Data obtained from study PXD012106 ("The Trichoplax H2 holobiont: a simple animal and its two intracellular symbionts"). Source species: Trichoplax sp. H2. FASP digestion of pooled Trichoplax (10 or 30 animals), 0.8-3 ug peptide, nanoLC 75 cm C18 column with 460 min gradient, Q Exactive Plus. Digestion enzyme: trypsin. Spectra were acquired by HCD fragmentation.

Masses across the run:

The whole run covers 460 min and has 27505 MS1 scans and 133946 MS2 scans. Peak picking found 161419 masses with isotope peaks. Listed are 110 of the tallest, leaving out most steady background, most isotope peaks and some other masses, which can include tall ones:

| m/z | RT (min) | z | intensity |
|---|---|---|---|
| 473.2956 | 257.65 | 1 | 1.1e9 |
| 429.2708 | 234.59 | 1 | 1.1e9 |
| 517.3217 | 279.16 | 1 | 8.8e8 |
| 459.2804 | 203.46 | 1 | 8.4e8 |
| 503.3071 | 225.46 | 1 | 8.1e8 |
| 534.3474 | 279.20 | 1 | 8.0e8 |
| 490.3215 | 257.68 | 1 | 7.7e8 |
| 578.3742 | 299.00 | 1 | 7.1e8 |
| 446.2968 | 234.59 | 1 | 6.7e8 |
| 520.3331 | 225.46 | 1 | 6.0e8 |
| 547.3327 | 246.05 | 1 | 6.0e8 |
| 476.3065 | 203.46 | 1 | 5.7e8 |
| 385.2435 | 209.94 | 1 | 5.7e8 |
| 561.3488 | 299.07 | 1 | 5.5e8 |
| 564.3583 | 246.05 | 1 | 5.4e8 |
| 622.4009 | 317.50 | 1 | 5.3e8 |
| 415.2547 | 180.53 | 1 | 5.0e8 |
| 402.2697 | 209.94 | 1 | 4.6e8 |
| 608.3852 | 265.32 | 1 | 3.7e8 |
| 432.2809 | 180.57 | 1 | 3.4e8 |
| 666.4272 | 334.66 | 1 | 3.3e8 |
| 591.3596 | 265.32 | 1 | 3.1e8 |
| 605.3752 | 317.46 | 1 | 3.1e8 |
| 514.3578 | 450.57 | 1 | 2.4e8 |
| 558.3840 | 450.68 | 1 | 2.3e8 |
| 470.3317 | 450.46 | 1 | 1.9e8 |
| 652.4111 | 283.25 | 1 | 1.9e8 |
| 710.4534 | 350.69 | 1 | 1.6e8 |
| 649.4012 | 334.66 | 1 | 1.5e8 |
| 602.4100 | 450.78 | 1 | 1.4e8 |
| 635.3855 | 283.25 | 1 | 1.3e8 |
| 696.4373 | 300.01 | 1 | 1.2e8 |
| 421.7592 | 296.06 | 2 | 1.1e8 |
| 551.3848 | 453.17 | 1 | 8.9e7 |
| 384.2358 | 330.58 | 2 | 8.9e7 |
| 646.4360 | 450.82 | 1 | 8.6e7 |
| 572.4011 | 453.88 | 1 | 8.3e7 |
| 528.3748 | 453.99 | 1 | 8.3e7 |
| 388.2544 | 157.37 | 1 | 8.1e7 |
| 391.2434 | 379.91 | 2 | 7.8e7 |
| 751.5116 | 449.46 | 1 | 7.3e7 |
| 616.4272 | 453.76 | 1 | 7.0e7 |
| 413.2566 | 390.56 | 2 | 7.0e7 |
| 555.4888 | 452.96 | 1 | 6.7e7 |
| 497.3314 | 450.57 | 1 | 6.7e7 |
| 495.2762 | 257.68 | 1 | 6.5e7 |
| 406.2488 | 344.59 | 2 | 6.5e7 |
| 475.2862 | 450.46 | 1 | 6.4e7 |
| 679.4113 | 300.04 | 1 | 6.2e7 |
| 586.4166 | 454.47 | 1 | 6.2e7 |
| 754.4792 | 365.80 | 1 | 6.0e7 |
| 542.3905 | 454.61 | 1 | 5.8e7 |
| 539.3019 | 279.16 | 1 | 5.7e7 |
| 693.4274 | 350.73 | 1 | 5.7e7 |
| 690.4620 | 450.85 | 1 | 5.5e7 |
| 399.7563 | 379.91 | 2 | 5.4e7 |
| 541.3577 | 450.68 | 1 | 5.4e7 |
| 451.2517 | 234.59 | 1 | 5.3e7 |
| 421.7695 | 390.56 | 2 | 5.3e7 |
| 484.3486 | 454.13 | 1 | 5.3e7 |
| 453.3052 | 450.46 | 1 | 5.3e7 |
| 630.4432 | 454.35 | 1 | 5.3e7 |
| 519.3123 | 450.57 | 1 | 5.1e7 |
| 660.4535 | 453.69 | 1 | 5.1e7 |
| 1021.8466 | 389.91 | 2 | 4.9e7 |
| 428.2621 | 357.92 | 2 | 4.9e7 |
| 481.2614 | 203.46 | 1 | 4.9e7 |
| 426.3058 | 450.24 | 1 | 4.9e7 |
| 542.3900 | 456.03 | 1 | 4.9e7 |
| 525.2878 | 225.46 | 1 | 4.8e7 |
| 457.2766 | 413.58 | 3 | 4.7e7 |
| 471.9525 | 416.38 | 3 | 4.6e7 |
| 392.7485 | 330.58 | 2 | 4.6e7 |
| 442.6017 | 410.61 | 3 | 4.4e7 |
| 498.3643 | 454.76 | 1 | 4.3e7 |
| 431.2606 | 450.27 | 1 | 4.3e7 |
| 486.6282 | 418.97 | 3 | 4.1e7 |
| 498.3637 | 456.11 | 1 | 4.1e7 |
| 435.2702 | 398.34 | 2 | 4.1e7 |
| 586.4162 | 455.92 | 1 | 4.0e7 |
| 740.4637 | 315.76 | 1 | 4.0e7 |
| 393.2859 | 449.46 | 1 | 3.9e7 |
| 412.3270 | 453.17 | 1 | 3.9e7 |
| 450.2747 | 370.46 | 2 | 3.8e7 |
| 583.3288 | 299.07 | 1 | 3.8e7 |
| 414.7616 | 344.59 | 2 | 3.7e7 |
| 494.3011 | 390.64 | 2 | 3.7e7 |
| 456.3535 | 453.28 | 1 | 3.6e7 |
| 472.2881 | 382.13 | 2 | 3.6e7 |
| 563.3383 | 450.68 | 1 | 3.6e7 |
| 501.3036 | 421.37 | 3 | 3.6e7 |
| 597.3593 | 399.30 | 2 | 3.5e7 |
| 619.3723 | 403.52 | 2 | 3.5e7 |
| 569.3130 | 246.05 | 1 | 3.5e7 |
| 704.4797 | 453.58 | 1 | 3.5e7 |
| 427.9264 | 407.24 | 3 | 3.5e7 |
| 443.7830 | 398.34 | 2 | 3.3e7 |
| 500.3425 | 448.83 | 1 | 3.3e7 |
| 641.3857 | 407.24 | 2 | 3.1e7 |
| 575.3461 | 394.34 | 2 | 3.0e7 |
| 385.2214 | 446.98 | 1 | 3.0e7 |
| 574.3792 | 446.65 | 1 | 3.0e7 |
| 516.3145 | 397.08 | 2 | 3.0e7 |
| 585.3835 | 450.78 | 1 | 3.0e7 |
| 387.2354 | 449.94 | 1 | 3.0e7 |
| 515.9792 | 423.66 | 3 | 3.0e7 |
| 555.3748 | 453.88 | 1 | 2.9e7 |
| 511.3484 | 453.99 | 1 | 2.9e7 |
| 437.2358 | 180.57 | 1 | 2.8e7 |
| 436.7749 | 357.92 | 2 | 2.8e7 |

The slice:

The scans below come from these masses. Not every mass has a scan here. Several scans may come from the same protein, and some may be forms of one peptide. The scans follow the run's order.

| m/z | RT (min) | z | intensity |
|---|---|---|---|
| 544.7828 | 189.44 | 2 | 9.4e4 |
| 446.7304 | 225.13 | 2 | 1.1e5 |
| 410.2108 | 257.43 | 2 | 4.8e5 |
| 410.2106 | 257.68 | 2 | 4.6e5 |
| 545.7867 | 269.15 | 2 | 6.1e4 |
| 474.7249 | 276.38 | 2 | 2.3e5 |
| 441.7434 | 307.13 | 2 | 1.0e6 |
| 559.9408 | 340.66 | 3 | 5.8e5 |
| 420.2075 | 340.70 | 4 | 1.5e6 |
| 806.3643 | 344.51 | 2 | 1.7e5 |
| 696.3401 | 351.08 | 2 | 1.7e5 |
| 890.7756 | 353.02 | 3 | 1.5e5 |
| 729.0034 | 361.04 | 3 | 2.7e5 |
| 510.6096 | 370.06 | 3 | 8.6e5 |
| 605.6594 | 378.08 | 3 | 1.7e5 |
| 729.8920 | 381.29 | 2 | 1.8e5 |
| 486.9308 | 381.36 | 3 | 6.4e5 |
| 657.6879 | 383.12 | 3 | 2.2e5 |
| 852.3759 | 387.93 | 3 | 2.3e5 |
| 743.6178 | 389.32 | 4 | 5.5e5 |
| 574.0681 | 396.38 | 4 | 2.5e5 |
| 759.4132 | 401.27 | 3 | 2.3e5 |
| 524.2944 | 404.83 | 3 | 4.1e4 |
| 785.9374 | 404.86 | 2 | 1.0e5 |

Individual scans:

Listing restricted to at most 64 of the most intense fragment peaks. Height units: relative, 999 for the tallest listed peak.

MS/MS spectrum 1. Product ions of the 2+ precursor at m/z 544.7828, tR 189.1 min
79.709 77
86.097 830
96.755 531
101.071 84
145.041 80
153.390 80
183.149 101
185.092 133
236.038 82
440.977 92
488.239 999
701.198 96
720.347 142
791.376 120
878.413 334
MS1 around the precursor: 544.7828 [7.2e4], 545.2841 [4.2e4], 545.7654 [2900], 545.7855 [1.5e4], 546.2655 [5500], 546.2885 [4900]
What it could be: {"IPSASEQATGK": "90%"}
From: Cytochrome c oxidase subunit 5B, mitochondrial (TRIADDRAFT_64068, B3S274, Trichoplax adhaerens)
Identified fragments: 86.097 imm. L/I; 101.071 imm. Q; 183.149 a2; 185.092 internal-PS; 488.239 y10++; 720.347 y7; 791.376 y8; 878.413 y9

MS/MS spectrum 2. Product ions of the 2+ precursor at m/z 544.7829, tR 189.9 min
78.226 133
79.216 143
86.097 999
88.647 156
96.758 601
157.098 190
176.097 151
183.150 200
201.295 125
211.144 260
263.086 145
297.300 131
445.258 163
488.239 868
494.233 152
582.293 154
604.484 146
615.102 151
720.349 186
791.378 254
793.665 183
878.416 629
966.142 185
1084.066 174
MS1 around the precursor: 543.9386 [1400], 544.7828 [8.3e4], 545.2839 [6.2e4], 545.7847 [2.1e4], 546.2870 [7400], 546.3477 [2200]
The same precursor as scan 1. The peaks in common include scan 1's y7, y8, y9 and y10++.
What it could be: {"IPSASEQATGK": "90%"}
From: Cytochrome c oxidase subunit 5B, mitochondrial (TRIADDRAFT_64068, B3S274, Trichoplax adhaerens)
Identified fragments: 86.097 imm. L/I; 183.150 a2; 211.144 b2; 488.239 y10++; 720.349 y7; 791.378 y8; 878.416 y9

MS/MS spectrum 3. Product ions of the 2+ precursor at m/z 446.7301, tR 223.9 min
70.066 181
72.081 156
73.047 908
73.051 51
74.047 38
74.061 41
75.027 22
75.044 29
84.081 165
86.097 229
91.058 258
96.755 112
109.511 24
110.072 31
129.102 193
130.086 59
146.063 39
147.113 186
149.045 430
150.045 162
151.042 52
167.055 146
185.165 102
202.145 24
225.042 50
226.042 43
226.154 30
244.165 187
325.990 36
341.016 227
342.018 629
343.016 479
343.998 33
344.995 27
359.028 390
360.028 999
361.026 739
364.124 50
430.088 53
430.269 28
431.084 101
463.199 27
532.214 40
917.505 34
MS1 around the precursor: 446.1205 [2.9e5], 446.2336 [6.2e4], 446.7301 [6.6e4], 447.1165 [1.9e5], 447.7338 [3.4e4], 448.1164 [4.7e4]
What it could be: {"(-17.03)-QDHVSVPK": "90%"}
From: Aminopeptidase (TRIADDRAFT_63531, B3RHX6, Trichoplax adhaerens)
Identified fragments: 70.066 imm. P; 72.081 imm. V; 84.081 imm. K-NH3; 110.072 imm. H; 129.102 y1-H2O; 130.086 y1-NH3; 147.113 y1; 226.154 y2-H2O; 244.165 y2; 364.124 b3; 430.269 y4; 463.199 b4; 532.214 b5-H2O

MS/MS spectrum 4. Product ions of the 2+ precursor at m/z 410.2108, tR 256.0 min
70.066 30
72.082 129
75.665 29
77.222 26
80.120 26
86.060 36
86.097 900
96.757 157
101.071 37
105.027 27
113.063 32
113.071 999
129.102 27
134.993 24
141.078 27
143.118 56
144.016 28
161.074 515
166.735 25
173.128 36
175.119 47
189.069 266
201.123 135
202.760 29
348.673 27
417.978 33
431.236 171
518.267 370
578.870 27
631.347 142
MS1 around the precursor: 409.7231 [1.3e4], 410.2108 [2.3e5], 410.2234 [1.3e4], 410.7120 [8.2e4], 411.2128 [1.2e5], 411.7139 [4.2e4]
What it could be: {"GMLSQQR": "98%"}
From: Aminopeptidase (TRIADDRAFT_63531, B3RHX6, Trichoplax adhaerens)
Identified fragments: 86.097 imm. L/I; 101.071 imm. Q; 161.074 a2; 173.128 internal-LS-CO; 175.119 y1; 189.069 b2; 201.123 internal-LS; 431.236 y3; 518.267 y4; 631.347 y5

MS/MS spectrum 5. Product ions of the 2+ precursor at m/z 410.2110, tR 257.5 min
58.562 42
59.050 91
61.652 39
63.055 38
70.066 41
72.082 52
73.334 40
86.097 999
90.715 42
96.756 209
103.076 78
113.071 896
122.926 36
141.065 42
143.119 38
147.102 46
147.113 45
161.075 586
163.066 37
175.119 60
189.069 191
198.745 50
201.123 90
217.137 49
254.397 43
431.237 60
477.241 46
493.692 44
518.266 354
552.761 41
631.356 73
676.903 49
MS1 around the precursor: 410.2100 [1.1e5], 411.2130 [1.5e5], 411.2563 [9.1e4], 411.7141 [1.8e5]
Same precursor as scan 4, but 2 min later. The peaks in common include that scan's b2, y1, y3, y4 and y5.
What it could be: {"GMLSQQR": "98%"}
From: Aminopeptidase (TRIADDRAFT_63531, B3RHX6, Trichoplax adhaerens)
Identified fragments: 86.097 imm. L/I; 161.075 a2; 175.119 y1; 189.069 b2; 201.123 internal-LS; 431.237 y3; 518.266 y4; 631.356 y5

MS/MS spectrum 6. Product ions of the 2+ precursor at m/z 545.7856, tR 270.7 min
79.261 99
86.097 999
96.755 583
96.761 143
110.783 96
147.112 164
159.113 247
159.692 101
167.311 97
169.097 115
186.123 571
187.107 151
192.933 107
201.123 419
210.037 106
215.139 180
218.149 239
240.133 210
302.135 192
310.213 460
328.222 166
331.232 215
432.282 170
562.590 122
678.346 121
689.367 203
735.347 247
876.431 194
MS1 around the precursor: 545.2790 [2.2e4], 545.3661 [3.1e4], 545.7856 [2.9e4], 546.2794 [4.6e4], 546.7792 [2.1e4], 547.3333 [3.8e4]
What it could be: {"ITDTAEELAK": "70%"}
From: Uncharacterized protein (TRIADDRAFT_51446, B3RJ85, Trichoplax adhaerens), if the peptide is right
Identified fragments: 86.097 imm. L/I; 147.112 y1; 201.123 y2-NH3; 215.139 b2; 218.149 y2; 302.135 internal-TAE; 331.232 y3; 876.431 y8

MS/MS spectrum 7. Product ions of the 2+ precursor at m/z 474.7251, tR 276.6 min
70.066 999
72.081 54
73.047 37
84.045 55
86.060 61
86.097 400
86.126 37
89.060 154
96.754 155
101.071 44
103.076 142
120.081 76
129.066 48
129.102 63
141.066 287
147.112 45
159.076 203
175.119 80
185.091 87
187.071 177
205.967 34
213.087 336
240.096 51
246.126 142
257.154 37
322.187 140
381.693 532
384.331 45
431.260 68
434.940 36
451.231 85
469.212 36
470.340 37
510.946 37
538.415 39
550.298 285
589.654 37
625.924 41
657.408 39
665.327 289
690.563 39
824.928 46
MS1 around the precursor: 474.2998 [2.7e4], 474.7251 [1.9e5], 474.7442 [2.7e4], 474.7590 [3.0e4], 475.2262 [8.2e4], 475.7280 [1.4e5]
What it could be: {"ADPDVEFR": "99%"}
From: Aminopeptidase (TRIADDRAFT_63531, B3RHX6, Trichoplax adhaerens)
Identified fragments: 70.066 imm. P; 72.081 imm. V; 84.045 imm. E-H2O; 120.081 imm. F; 159.076 a2; 175.119 y1; 185.091 internal-DP-CO; 187.071 b2; 213.087 internal-DP; 322.187 y2; 381.693 y6++; 451.231 y3; 550.298 y4; 665.327 y5

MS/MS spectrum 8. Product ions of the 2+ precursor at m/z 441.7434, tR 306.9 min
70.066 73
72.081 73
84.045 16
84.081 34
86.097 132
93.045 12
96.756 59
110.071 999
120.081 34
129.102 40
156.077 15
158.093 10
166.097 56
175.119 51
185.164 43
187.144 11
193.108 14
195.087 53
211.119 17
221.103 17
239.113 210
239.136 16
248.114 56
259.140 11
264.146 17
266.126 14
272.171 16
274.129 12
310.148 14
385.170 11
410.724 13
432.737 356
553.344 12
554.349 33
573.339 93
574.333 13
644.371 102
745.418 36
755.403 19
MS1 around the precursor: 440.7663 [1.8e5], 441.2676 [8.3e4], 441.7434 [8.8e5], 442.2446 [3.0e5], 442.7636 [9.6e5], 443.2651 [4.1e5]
What it could be: {"HTAPLSTR": "99%"}
From: Aminopeptidase (TRIADDRAFT_63531, B3RHX6, Trichoplax adhaerens)
Identified fragments: 70.066 imm. P; 86.097 imm. L/I; 110.071 imm. H; 158.093 y1-NH3; 175.119 y1; 211.119 a2; 221.103 b2-H2O; 239.113 b2; 259.140 y2-NH3; 310.148 b3; 432.737 parent-H2O++; 573.339 y5; 644.371 y6; 745.418 y7

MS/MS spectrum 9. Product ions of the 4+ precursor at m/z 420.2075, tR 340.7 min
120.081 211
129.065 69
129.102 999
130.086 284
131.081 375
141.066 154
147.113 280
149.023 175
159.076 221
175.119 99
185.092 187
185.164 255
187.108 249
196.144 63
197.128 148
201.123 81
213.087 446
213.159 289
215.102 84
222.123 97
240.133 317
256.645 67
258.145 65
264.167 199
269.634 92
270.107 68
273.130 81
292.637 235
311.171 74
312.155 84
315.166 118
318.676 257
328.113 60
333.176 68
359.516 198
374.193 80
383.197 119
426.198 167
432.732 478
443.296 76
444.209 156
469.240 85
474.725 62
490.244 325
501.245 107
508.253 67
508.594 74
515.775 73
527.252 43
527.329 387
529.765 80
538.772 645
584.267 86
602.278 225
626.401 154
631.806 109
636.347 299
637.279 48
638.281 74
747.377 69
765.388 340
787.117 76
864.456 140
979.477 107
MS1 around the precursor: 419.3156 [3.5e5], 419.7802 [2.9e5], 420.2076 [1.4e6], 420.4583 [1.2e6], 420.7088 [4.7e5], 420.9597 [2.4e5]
What it could be: {"GTEKADPDVEFRGEK": "99%"}
From: Aminopeptidase (TRIADDRAFT_63531, B3RHX6, Trichoplax adhaerens)
Identified fragments: 120.081 imm. F; 129.102 y1-H2O; 130.086 y1-NH3; 131.081 a2; 141.066 b2-H2O; 147.113 y1; 159.076 b2; 185.092 internal-DP-CO; 187.108 internal-DV-CO; 213.087 internal-DP; 215.102 internal-DV; 258.145 y2-H2O; 270.107 b3-H2O; 292.637 b6-H2O++; 312.155 internal-PDV; 315.166 y3-H2O; 318.676 y5++; 328.113 internal-DPD; 333.176 y3; 359.516 y9+++; 374.193 y6-H2O++; 383.197 y6++; 432.732 y7++; 444.209 internal-EKAD; 469.240 b5-H2O; 490.244 y8++; 529.765 y9-H2O++; 538.772 y9++; 584.267 b6-H2O; 602.278 b6; 631.806 y11++; 636.347 y5; 747.377 y6-H2O; 765.388 y6; 864.456 y7; 979.477 y8

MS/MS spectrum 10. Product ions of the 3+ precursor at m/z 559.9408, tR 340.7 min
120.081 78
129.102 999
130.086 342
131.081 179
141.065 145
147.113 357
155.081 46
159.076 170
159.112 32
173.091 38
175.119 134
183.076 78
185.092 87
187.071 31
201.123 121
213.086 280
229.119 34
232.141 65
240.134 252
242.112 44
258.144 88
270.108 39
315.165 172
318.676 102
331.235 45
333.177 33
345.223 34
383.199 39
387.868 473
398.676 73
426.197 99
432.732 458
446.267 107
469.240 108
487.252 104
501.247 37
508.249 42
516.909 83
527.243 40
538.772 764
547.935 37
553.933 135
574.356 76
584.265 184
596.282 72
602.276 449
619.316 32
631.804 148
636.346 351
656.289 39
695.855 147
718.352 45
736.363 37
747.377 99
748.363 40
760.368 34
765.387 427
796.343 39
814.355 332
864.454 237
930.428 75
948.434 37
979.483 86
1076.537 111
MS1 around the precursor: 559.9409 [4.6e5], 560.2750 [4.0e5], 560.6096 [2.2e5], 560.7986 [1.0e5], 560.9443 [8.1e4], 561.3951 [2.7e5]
Same neutral mass as scan 9, at another charge and at about the same time. The peaks in common include scan 9's y5++, y6, y6++, y7, y7++, y8, y9++ and y11++.
What it could be: {"GTEKADPDVEFRGEK": "99%"}
From: Aminopeptidase (TRIADDRAFT_63531, B3RHX6, Trichoplax adhaerens)
Identified fragments: 120.081 imm. F; 129.102 y1-H2O; 130.086 y1-NH3; 131.081 a2; 141.065 b2-H2O; 147.113 y1; 159.076 b2; 185.092 internal-DP-CO; 187.071 internal-AD; 201.123 internal-VE-CO; 213.086 internal-DP; 229.119 internal-VE; 258.144 y2-H2O; 270.108 b3-H2O; 315.165 y3-H2O; 318.676 y5++; 333.177 y3; 383.199 y6++; 398.676 b8-H2O++; 432.732 y7++; 469.240 b5-H2O; 487.252 b5; 538.772 y9++; 553.933 parent-H2O+++; 584.265 b6-H2O; 596.282 y10++; 602.276 b6; 619.316 y5-NH3; 631.804 y11++; 636.346 y5; 695.855 y12++; 747.377 y6-H2O; 748.363 y6-NH3; 760.368 y13++; 765.387 y6; 796.343 b8-H2O; 814.355 b8; 864.454 y7; 979.483 y8; 1076.537 y9

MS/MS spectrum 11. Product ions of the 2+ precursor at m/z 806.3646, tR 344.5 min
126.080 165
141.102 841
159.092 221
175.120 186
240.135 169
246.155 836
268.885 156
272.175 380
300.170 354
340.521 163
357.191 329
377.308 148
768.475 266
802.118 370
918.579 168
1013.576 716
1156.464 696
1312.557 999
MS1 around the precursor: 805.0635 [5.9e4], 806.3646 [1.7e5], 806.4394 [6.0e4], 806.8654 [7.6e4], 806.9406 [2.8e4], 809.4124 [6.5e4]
What it could be: {"IWGVGSQC(+57.02)ESFDAR": "90%"}
From: Aminopeptidase (TRIADDRAFT_63531, B3RHX6, Trichoplax adhaerens)
Identified fragments: 159.092 imm. W; 175.120 y1; 246.155 y2; 272.175 a2; 300.170 b2; 357.191 b3; 1156.464 y10; 1312.557 y12

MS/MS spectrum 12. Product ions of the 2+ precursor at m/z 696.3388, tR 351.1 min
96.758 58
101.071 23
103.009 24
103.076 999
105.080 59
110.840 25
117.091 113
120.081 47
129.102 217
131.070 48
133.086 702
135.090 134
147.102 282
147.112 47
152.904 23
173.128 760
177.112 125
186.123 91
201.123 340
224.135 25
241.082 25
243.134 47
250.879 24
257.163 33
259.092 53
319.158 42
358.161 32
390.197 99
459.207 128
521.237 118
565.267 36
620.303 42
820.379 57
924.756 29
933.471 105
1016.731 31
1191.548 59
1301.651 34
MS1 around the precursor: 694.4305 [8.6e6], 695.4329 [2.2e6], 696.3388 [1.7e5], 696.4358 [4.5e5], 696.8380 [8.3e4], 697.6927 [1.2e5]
What it could be: {"TVEEIEAVMAGKD": "99%"}
From: Xaa-Pro dipeptidase (TRIADDRAFT_23568, B3RVN9, Trichoplax adhaerens)
Identified fragments: 173.128 a2; 201.123 b2; 319.158 y3; 358.161 internal-VEE; 390.197 y4; 459.207 b4; 521.237 y5; 620.303 y6; 820.379 y8; 933.471 y9; 1191.548 y11

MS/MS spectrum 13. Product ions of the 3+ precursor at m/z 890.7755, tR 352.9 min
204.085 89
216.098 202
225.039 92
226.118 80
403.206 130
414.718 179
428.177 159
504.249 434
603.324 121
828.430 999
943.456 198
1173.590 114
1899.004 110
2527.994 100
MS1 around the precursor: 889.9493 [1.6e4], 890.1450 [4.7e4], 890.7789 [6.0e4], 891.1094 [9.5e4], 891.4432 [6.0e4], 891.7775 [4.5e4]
What it could be: {"ETNTIILHASGLTM(+15.99)TQDPQVTNNR": "60%"}
From: Aminopeptidase (TRIADDRAFT_63531, B3RHX6, Trichoplax adhaerens), if the peptide is right
Identified fragments: 216.098 internal-TN; 226.118 internal-PQ; 403.206 y3; 414.718 y7++; 428.177 b4-H2O; 504.249 y4; 603.324 y5; 828.430 y7; 943.456 y8

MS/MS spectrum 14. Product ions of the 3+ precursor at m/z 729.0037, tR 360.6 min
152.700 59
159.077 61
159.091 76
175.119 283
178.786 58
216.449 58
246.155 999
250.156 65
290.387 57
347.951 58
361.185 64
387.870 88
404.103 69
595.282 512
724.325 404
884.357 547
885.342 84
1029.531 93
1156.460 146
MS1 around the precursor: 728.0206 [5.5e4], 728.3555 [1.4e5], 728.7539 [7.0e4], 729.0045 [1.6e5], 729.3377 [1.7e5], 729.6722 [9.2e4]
Relative to scan 11, the neutral mass is about 573.27 Da heavier. Shared peaks include that scan's y1, y2 and y10.
What it could be: {"ASTGEKIWGVGSQC(+57.02)ESFDAR": "90%"}
From: Aminopeptidase (TRIADDRAFT_63531, B3RHX6, Trichoplax adhaerens)
Identified fragments: 159.077 b2; 159.091 imm. W; 175.119 y1; 246.155 y2; 361.185 y3; 595.282 y5; 724.325 y6; 884.357 y7; 1029.531 b10; 1156.460 y10

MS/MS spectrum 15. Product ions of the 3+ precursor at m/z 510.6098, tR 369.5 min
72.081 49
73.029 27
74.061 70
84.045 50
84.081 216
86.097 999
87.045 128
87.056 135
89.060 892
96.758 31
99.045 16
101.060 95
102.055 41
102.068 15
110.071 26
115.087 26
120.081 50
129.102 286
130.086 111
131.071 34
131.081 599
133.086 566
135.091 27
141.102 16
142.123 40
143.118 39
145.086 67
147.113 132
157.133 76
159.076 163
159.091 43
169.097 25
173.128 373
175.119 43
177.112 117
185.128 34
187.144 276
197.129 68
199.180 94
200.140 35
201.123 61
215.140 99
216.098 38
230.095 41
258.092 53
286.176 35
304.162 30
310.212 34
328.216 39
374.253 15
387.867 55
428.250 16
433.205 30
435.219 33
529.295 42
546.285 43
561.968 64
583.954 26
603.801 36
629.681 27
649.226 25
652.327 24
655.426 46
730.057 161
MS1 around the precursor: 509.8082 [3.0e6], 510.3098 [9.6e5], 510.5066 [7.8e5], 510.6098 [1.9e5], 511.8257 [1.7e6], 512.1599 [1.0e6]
What it could be: {"IIPC(+57.02)FDEPALKAR": "90%"}
From: Aminopeptidase (TRIADDRAFT_63531, B3RHX6, Trichoplax adhaerens)
Identified fragments: 84.045 imm. E-H2O; 84.081 imm. K-NH3; 86.097 imm. L/I; 102.055 imm. E; 120.081 imm. F; 175.119 y1; 199.180 a2; 328.216 y6++; 374.253 y3; 435.219 y11+++; 603.801 y10++; 652.327 y11++; 655.426 y6

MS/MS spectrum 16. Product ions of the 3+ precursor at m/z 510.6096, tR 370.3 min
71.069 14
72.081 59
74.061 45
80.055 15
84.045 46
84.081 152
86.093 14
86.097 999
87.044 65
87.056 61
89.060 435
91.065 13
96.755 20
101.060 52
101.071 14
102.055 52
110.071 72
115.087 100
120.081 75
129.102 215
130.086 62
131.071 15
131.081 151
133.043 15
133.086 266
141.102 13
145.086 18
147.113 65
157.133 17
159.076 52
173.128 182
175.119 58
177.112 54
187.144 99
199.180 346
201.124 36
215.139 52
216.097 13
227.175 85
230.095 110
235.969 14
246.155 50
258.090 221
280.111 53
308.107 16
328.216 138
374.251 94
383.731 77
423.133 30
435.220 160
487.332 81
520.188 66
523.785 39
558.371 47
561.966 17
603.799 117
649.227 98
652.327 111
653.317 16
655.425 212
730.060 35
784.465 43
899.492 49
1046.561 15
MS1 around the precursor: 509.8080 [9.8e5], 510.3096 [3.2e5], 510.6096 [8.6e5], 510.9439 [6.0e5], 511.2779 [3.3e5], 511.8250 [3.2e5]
Same precursor as scan 15. Shared peaks include scan 15's y1, y3, y6, y6++, y10++, y11++ and y11+++.
What it could be: {"IIPC(+57.02)FDEPALKAR": "99%"}
From: Aminopeptidase (TRIADDRAFT_63531, B3RHX6, Trichoplax adhaerens)
Identified fragments: 84.045 imm. E-H2O; 84.081 imm. K-NH3; 86.097 imm. L/I; 102.055 imm. E; 120.081 imm. F; 133.043 imm. C(cam); 175.119 y1; 199.180 a2; 227.175 b2; 230.095 internal-PC(+57.02)-CO; 246.155 y2; 258.090 internal-PC(+57.02); 280.111 internal-C(+57.02)F-CO; 308.107 internal-C(+57.02)F; 328.216 y6++; 374.251 y3; 383.731 y7-H2O++; 423.133 internal-C(+57.02)FD; 435.220 y11+++; 487.332 y4; 520.188 internal-PC(+57.02)FD; 523.785 y9++; 558.371 y5; 603.799 y10++; 649.227 internal-PC(+57.02)FDE; 652.327 y11++; 655.425 y6; 784.465 y7; 899.492 y8; 1046.561 y9

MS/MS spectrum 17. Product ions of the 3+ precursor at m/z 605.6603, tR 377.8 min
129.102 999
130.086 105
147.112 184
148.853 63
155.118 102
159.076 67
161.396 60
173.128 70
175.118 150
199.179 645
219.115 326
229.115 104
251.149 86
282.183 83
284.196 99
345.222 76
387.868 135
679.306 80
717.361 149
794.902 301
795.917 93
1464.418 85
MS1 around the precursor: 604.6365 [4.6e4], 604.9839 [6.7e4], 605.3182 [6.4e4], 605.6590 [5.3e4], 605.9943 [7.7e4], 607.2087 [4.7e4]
What it could be: not identified

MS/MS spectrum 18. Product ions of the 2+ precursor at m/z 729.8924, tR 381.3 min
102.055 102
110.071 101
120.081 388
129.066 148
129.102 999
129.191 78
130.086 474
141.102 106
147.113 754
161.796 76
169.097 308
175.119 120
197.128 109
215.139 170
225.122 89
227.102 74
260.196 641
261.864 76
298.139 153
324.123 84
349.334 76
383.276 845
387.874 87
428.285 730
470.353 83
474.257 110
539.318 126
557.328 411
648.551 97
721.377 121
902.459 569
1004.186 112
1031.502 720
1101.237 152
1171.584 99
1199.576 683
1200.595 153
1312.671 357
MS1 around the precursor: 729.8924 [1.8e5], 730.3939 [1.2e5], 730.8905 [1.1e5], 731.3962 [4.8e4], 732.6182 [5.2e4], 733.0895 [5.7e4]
What it could be: {"RIIPC(+57.02)FDEPALK": "90%"}
From: Aminopeptidase (TRIADDRAFT_63531, B3RHX6, Trichoplax adhaerens)
Identified fragments: 102.055 imm. E; 120.081 imm. F; 129.102 y1-H2O; 130.086 y1-NH3; 141.102 internal-PA-CO; 147.113 y1; 169.097 internal-PA; 227.102 internal-EP; 260.196 y2; 298.139 internal-EPA; 383.276 b3; 428.285 y4; 539.318 y5-H2O; 557.328 y5; 721.377 parent-NH3++; 902.459 b7; 1031.502 b8; 1171.584 y10-H2O; 1199.576 b10; 1312.671 b11

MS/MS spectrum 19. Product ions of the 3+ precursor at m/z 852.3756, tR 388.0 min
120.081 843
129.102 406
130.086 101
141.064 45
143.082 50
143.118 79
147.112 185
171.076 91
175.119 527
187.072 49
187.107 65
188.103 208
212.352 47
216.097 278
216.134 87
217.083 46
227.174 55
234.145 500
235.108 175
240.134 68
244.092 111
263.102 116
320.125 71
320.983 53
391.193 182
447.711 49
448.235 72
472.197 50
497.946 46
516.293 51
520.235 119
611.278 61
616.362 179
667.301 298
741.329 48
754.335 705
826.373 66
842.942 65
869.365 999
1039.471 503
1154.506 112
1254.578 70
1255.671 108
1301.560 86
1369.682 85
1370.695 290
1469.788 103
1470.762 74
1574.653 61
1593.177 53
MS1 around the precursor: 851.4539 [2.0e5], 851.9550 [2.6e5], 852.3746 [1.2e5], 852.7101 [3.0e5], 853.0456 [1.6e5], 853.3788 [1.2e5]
What it could be: {"NTDSGLHTIEADFDGIDSFETDR": "99%"}
From: Xaa-Pro dipeptidase (TRIADDRAFT_23568, B3RVN9, Trichoplax adhaerens)
Identified fragments: 120.081 imm. F; 175.119 y1; 187.072 internal-AD; 188.103 a2; 216.097 b2; 217.083 internal-TD; 235.108 internal-SF; 263.102 internal-DF; 320.125 internal-FDG; 391.193 y3; 520.235 y4; 667.301 y5; 754.335 y6; 826.373 b8; 869.365 y7; 1039.471 y9; 1154.506 y10; 1254.578 b12; 1301.560 y11

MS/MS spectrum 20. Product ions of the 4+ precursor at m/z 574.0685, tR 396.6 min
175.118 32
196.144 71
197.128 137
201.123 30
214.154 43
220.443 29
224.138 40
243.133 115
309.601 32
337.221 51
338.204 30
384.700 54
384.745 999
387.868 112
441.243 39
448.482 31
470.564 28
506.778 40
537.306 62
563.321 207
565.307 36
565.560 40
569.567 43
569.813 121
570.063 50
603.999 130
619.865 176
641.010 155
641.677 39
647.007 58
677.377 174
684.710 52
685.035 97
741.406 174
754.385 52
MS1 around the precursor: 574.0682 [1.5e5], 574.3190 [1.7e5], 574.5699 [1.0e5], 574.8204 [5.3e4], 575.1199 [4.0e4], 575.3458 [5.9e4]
What it could be: {"QLLEAEKQDLLEDLRNLPR": "99%"}
From: EH domain-containing protein (TRIADDRAFT_25492, B3RY77, Trichoplax adhaerens)
Identified fragments: 175.118 y1; 214.154 a2; 224.138 b2-H2O; 243.133 internal-LE; 337.221 b3-H2O; 338.204 b3-NH3; 384.745 y6++; 506.778 y8++; 537.306 y13+++; 563.321 y9++; 569.567 parent-H2O++++; 569.813 parent-NH3++++; 570.063 parent-NH3++++ isotope; 603.999 y15+++; 619.865 y10++; 647.007 y16+++; 677.377 y11++; 684.710 y17+++; 741.406 y12++; 754.385 b13-H2O++

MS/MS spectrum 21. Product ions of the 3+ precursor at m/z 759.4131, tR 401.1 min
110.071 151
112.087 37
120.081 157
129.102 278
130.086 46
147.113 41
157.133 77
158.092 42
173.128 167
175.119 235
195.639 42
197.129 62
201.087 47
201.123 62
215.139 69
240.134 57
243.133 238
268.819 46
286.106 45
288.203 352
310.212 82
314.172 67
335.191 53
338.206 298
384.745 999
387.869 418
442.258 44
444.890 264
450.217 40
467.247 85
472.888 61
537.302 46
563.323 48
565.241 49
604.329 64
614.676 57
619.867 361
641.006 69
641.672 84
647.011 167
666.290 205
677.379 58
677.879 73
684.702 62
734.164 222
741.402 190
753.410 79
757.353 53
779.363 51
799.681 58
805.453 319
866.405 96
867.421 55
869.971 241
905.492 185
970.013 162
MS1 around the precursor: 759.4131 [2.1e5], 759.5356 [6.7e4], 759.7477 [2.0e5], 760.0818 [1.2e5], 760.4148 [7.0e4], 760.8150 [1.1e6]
Against scan 20, this peptide measures about 17.03 Da lighter. Recurring here: scan 20's y1, y6++, y9++, y10++, y11++, y12++, y16+++ and y17+++.
What it could be: {"(-17.03)-QLLEAEKQDLLEDLRNLPR": "99%"}
From: EH domain-containing protein (TRIADDRAFT_25492, B3RY77, Trichoplax adhaerens)
Identified fragments: 112.087 imm. R-NH3; 158.092 y1-NH3; 175.119 y1; 197.129 a2; 201.087 internal-EA; 215.139 internal-LE-CO; 243.133 internal-LE; 310.212 a3; 314.172 internal-LEA; 338.206 b3; 384.745 y6++; 442.258 y7++; 450.217 b4-NH3; 467.247 b4; 563.323 y9++; 619.867 y10++; 647.011 y16+++; 677.379 y11++; 677.879 y11++ isotope; 684.702 y17+++; 741.402 y12++; 753.410 parent-H2O+++; 805.453 y13++; 869.971 y14++; 905.492 y15++; 970.013 y16++

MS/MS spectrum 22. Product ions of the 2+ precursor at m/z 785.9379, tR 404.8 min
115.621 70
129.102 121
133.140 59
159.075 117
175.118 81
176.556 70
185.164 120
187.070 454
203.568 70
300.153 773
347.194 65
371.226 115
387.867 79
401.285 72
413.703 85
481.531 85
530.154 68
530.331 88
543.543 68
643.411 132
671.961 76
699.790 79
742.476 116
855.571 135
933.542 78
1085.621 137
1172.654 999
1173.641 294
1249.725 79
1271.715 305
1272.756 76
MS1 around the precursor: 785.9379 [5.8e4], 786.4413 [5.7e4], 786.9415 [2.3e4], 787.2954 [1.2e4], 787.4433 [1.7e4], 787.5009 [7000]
What it could be: {"GELVSDDIVLELLR": "99%"}
From: Adenylate kinase (TRIADDRAFT_21322, B3RP24, Trichoplax adhaerens)
Identified fragments: 159.075 a2; 175.118 y1; 187.070 b2; 300.153 b3; 401.285 y3; 530.331 y4; 643.411 y5; 742.476 y6; 855.571 y7; 1085.621 y9; 1172.654 y10; 1271.715 y11

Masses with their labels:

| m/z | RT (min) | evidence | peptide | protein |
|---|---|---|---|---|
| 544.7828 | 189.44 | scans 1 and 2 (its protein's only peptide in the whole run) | IPSASEQATGK | Cytochrome c oxidase subunit 5B, mitochondrial (B3S274) (rests on one peptide) |
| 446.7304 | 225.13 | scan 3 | (-17.03)-QDHVSVPK | Aminopeptidase (B3RHX6) |
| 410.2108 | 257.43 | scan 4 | GMLSQQR | Aminopeptidase (B3RHX6) |
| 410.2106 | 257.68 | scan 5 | GMLSQQR | Aminopeptidase (B3RHX6) |
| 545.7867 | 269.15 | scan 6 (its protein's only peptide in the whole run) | ITDTAEELAK (uncertain) | Uncharacterized protein (B3RJ85), if the peptide is right (rests on one peptide) |
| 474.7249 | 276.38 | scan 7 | ADPDVEFR | Aminopeptidase (B3RHX6) |
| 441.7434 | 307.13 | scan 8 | HTAPLSTR | Aminopeptidase (B3RHX6) |
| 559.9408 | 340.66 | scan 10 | GTEKADPDVEFRGEK | Aminopeptidase (B3RHX6) |
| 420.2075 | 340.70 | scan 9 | GTEKADPDVEFRGEK | Aminopeptidase (B3RHX6) |
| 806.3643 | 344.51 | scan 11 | IWGVGSQC(+57.02)ESFDAR | Aminopeptidase (B3RHX6) |
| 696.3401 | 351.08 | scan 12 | TVEEIEAVMAGKD | Xaa-Pro dipeptidase (B3RVN9) |
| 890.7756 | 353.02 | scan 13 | ETNTIILHASGLTM(+15.99)TQDPQVTNNR (uncertain) | Aminopeptidase (B3RHX6), if the peptide is right |
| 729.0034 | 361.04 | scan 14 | ASTGEKIWGVGSQC(+57.02)ESFDAR | Aminopeptidase (B3RHX6) |
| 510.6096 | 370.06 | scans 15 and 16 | IIPC(+57.02)FDEPALKAR | Aminopeptidase (B3RHX6) |
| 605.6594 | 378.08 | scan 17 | unassigned | - |
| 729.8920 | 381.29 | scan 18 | RIIPC(+57.02)FDEPALK | Aminopeptidase (B3RHX6) |
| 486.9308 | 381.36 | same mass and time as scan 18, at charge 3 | RIIPC(+57.02)FDEPALK | Aminopeptidase (B3RHX6) |
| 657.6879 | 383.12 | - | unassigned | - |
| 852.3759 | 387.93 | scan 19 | NTDSGLHTIEADFDGIDSFETDR | Xaa-Pro dipeptidase (B3RVN9) |
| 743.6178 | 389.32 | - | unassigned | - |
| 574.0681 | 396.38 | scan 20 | QLLEAEKQDLLEDLRNLPR | EH domain-containing protein (B3RY77) |
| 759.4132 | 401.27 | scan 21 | (-17.03)-QLLEAEKQDLLEDLRNLPR | EH domain-containing protein (B3RY77) |
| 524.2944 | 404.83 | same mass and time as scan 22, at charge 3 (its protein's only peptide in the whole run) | GELVSDDIVLELLR | Adenylate kinase (B3RP24) (rests on one peptide) |
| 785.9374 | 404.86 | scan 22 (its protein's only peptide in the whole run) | GELVSDDIVLELLR | Adenylate kinase (B3RP24) (rests on one peptide) |

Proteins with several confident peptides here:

- Scans 3, 4, 5, 7, 8, 9, 10, 11, 14, 15, 16 and 18: 9 peptides of Aminopeptidase (TRIADDRAFT_63531, B3RHX6, Trichoplax adhaerens). These scans cover residues 2-16, 221-228, 240-273, 377-384 and 586-592 of its 991 residues. Scan 13 may belong here too.
- Scans 12 and 19: 2 peptides of Xaa-Pro dipeptidase (TRIADDRAFT_23568, B3RVN9, Trichoplax adhaerens). These scans cover residues 143-165 and 463-475 of its 475 residues.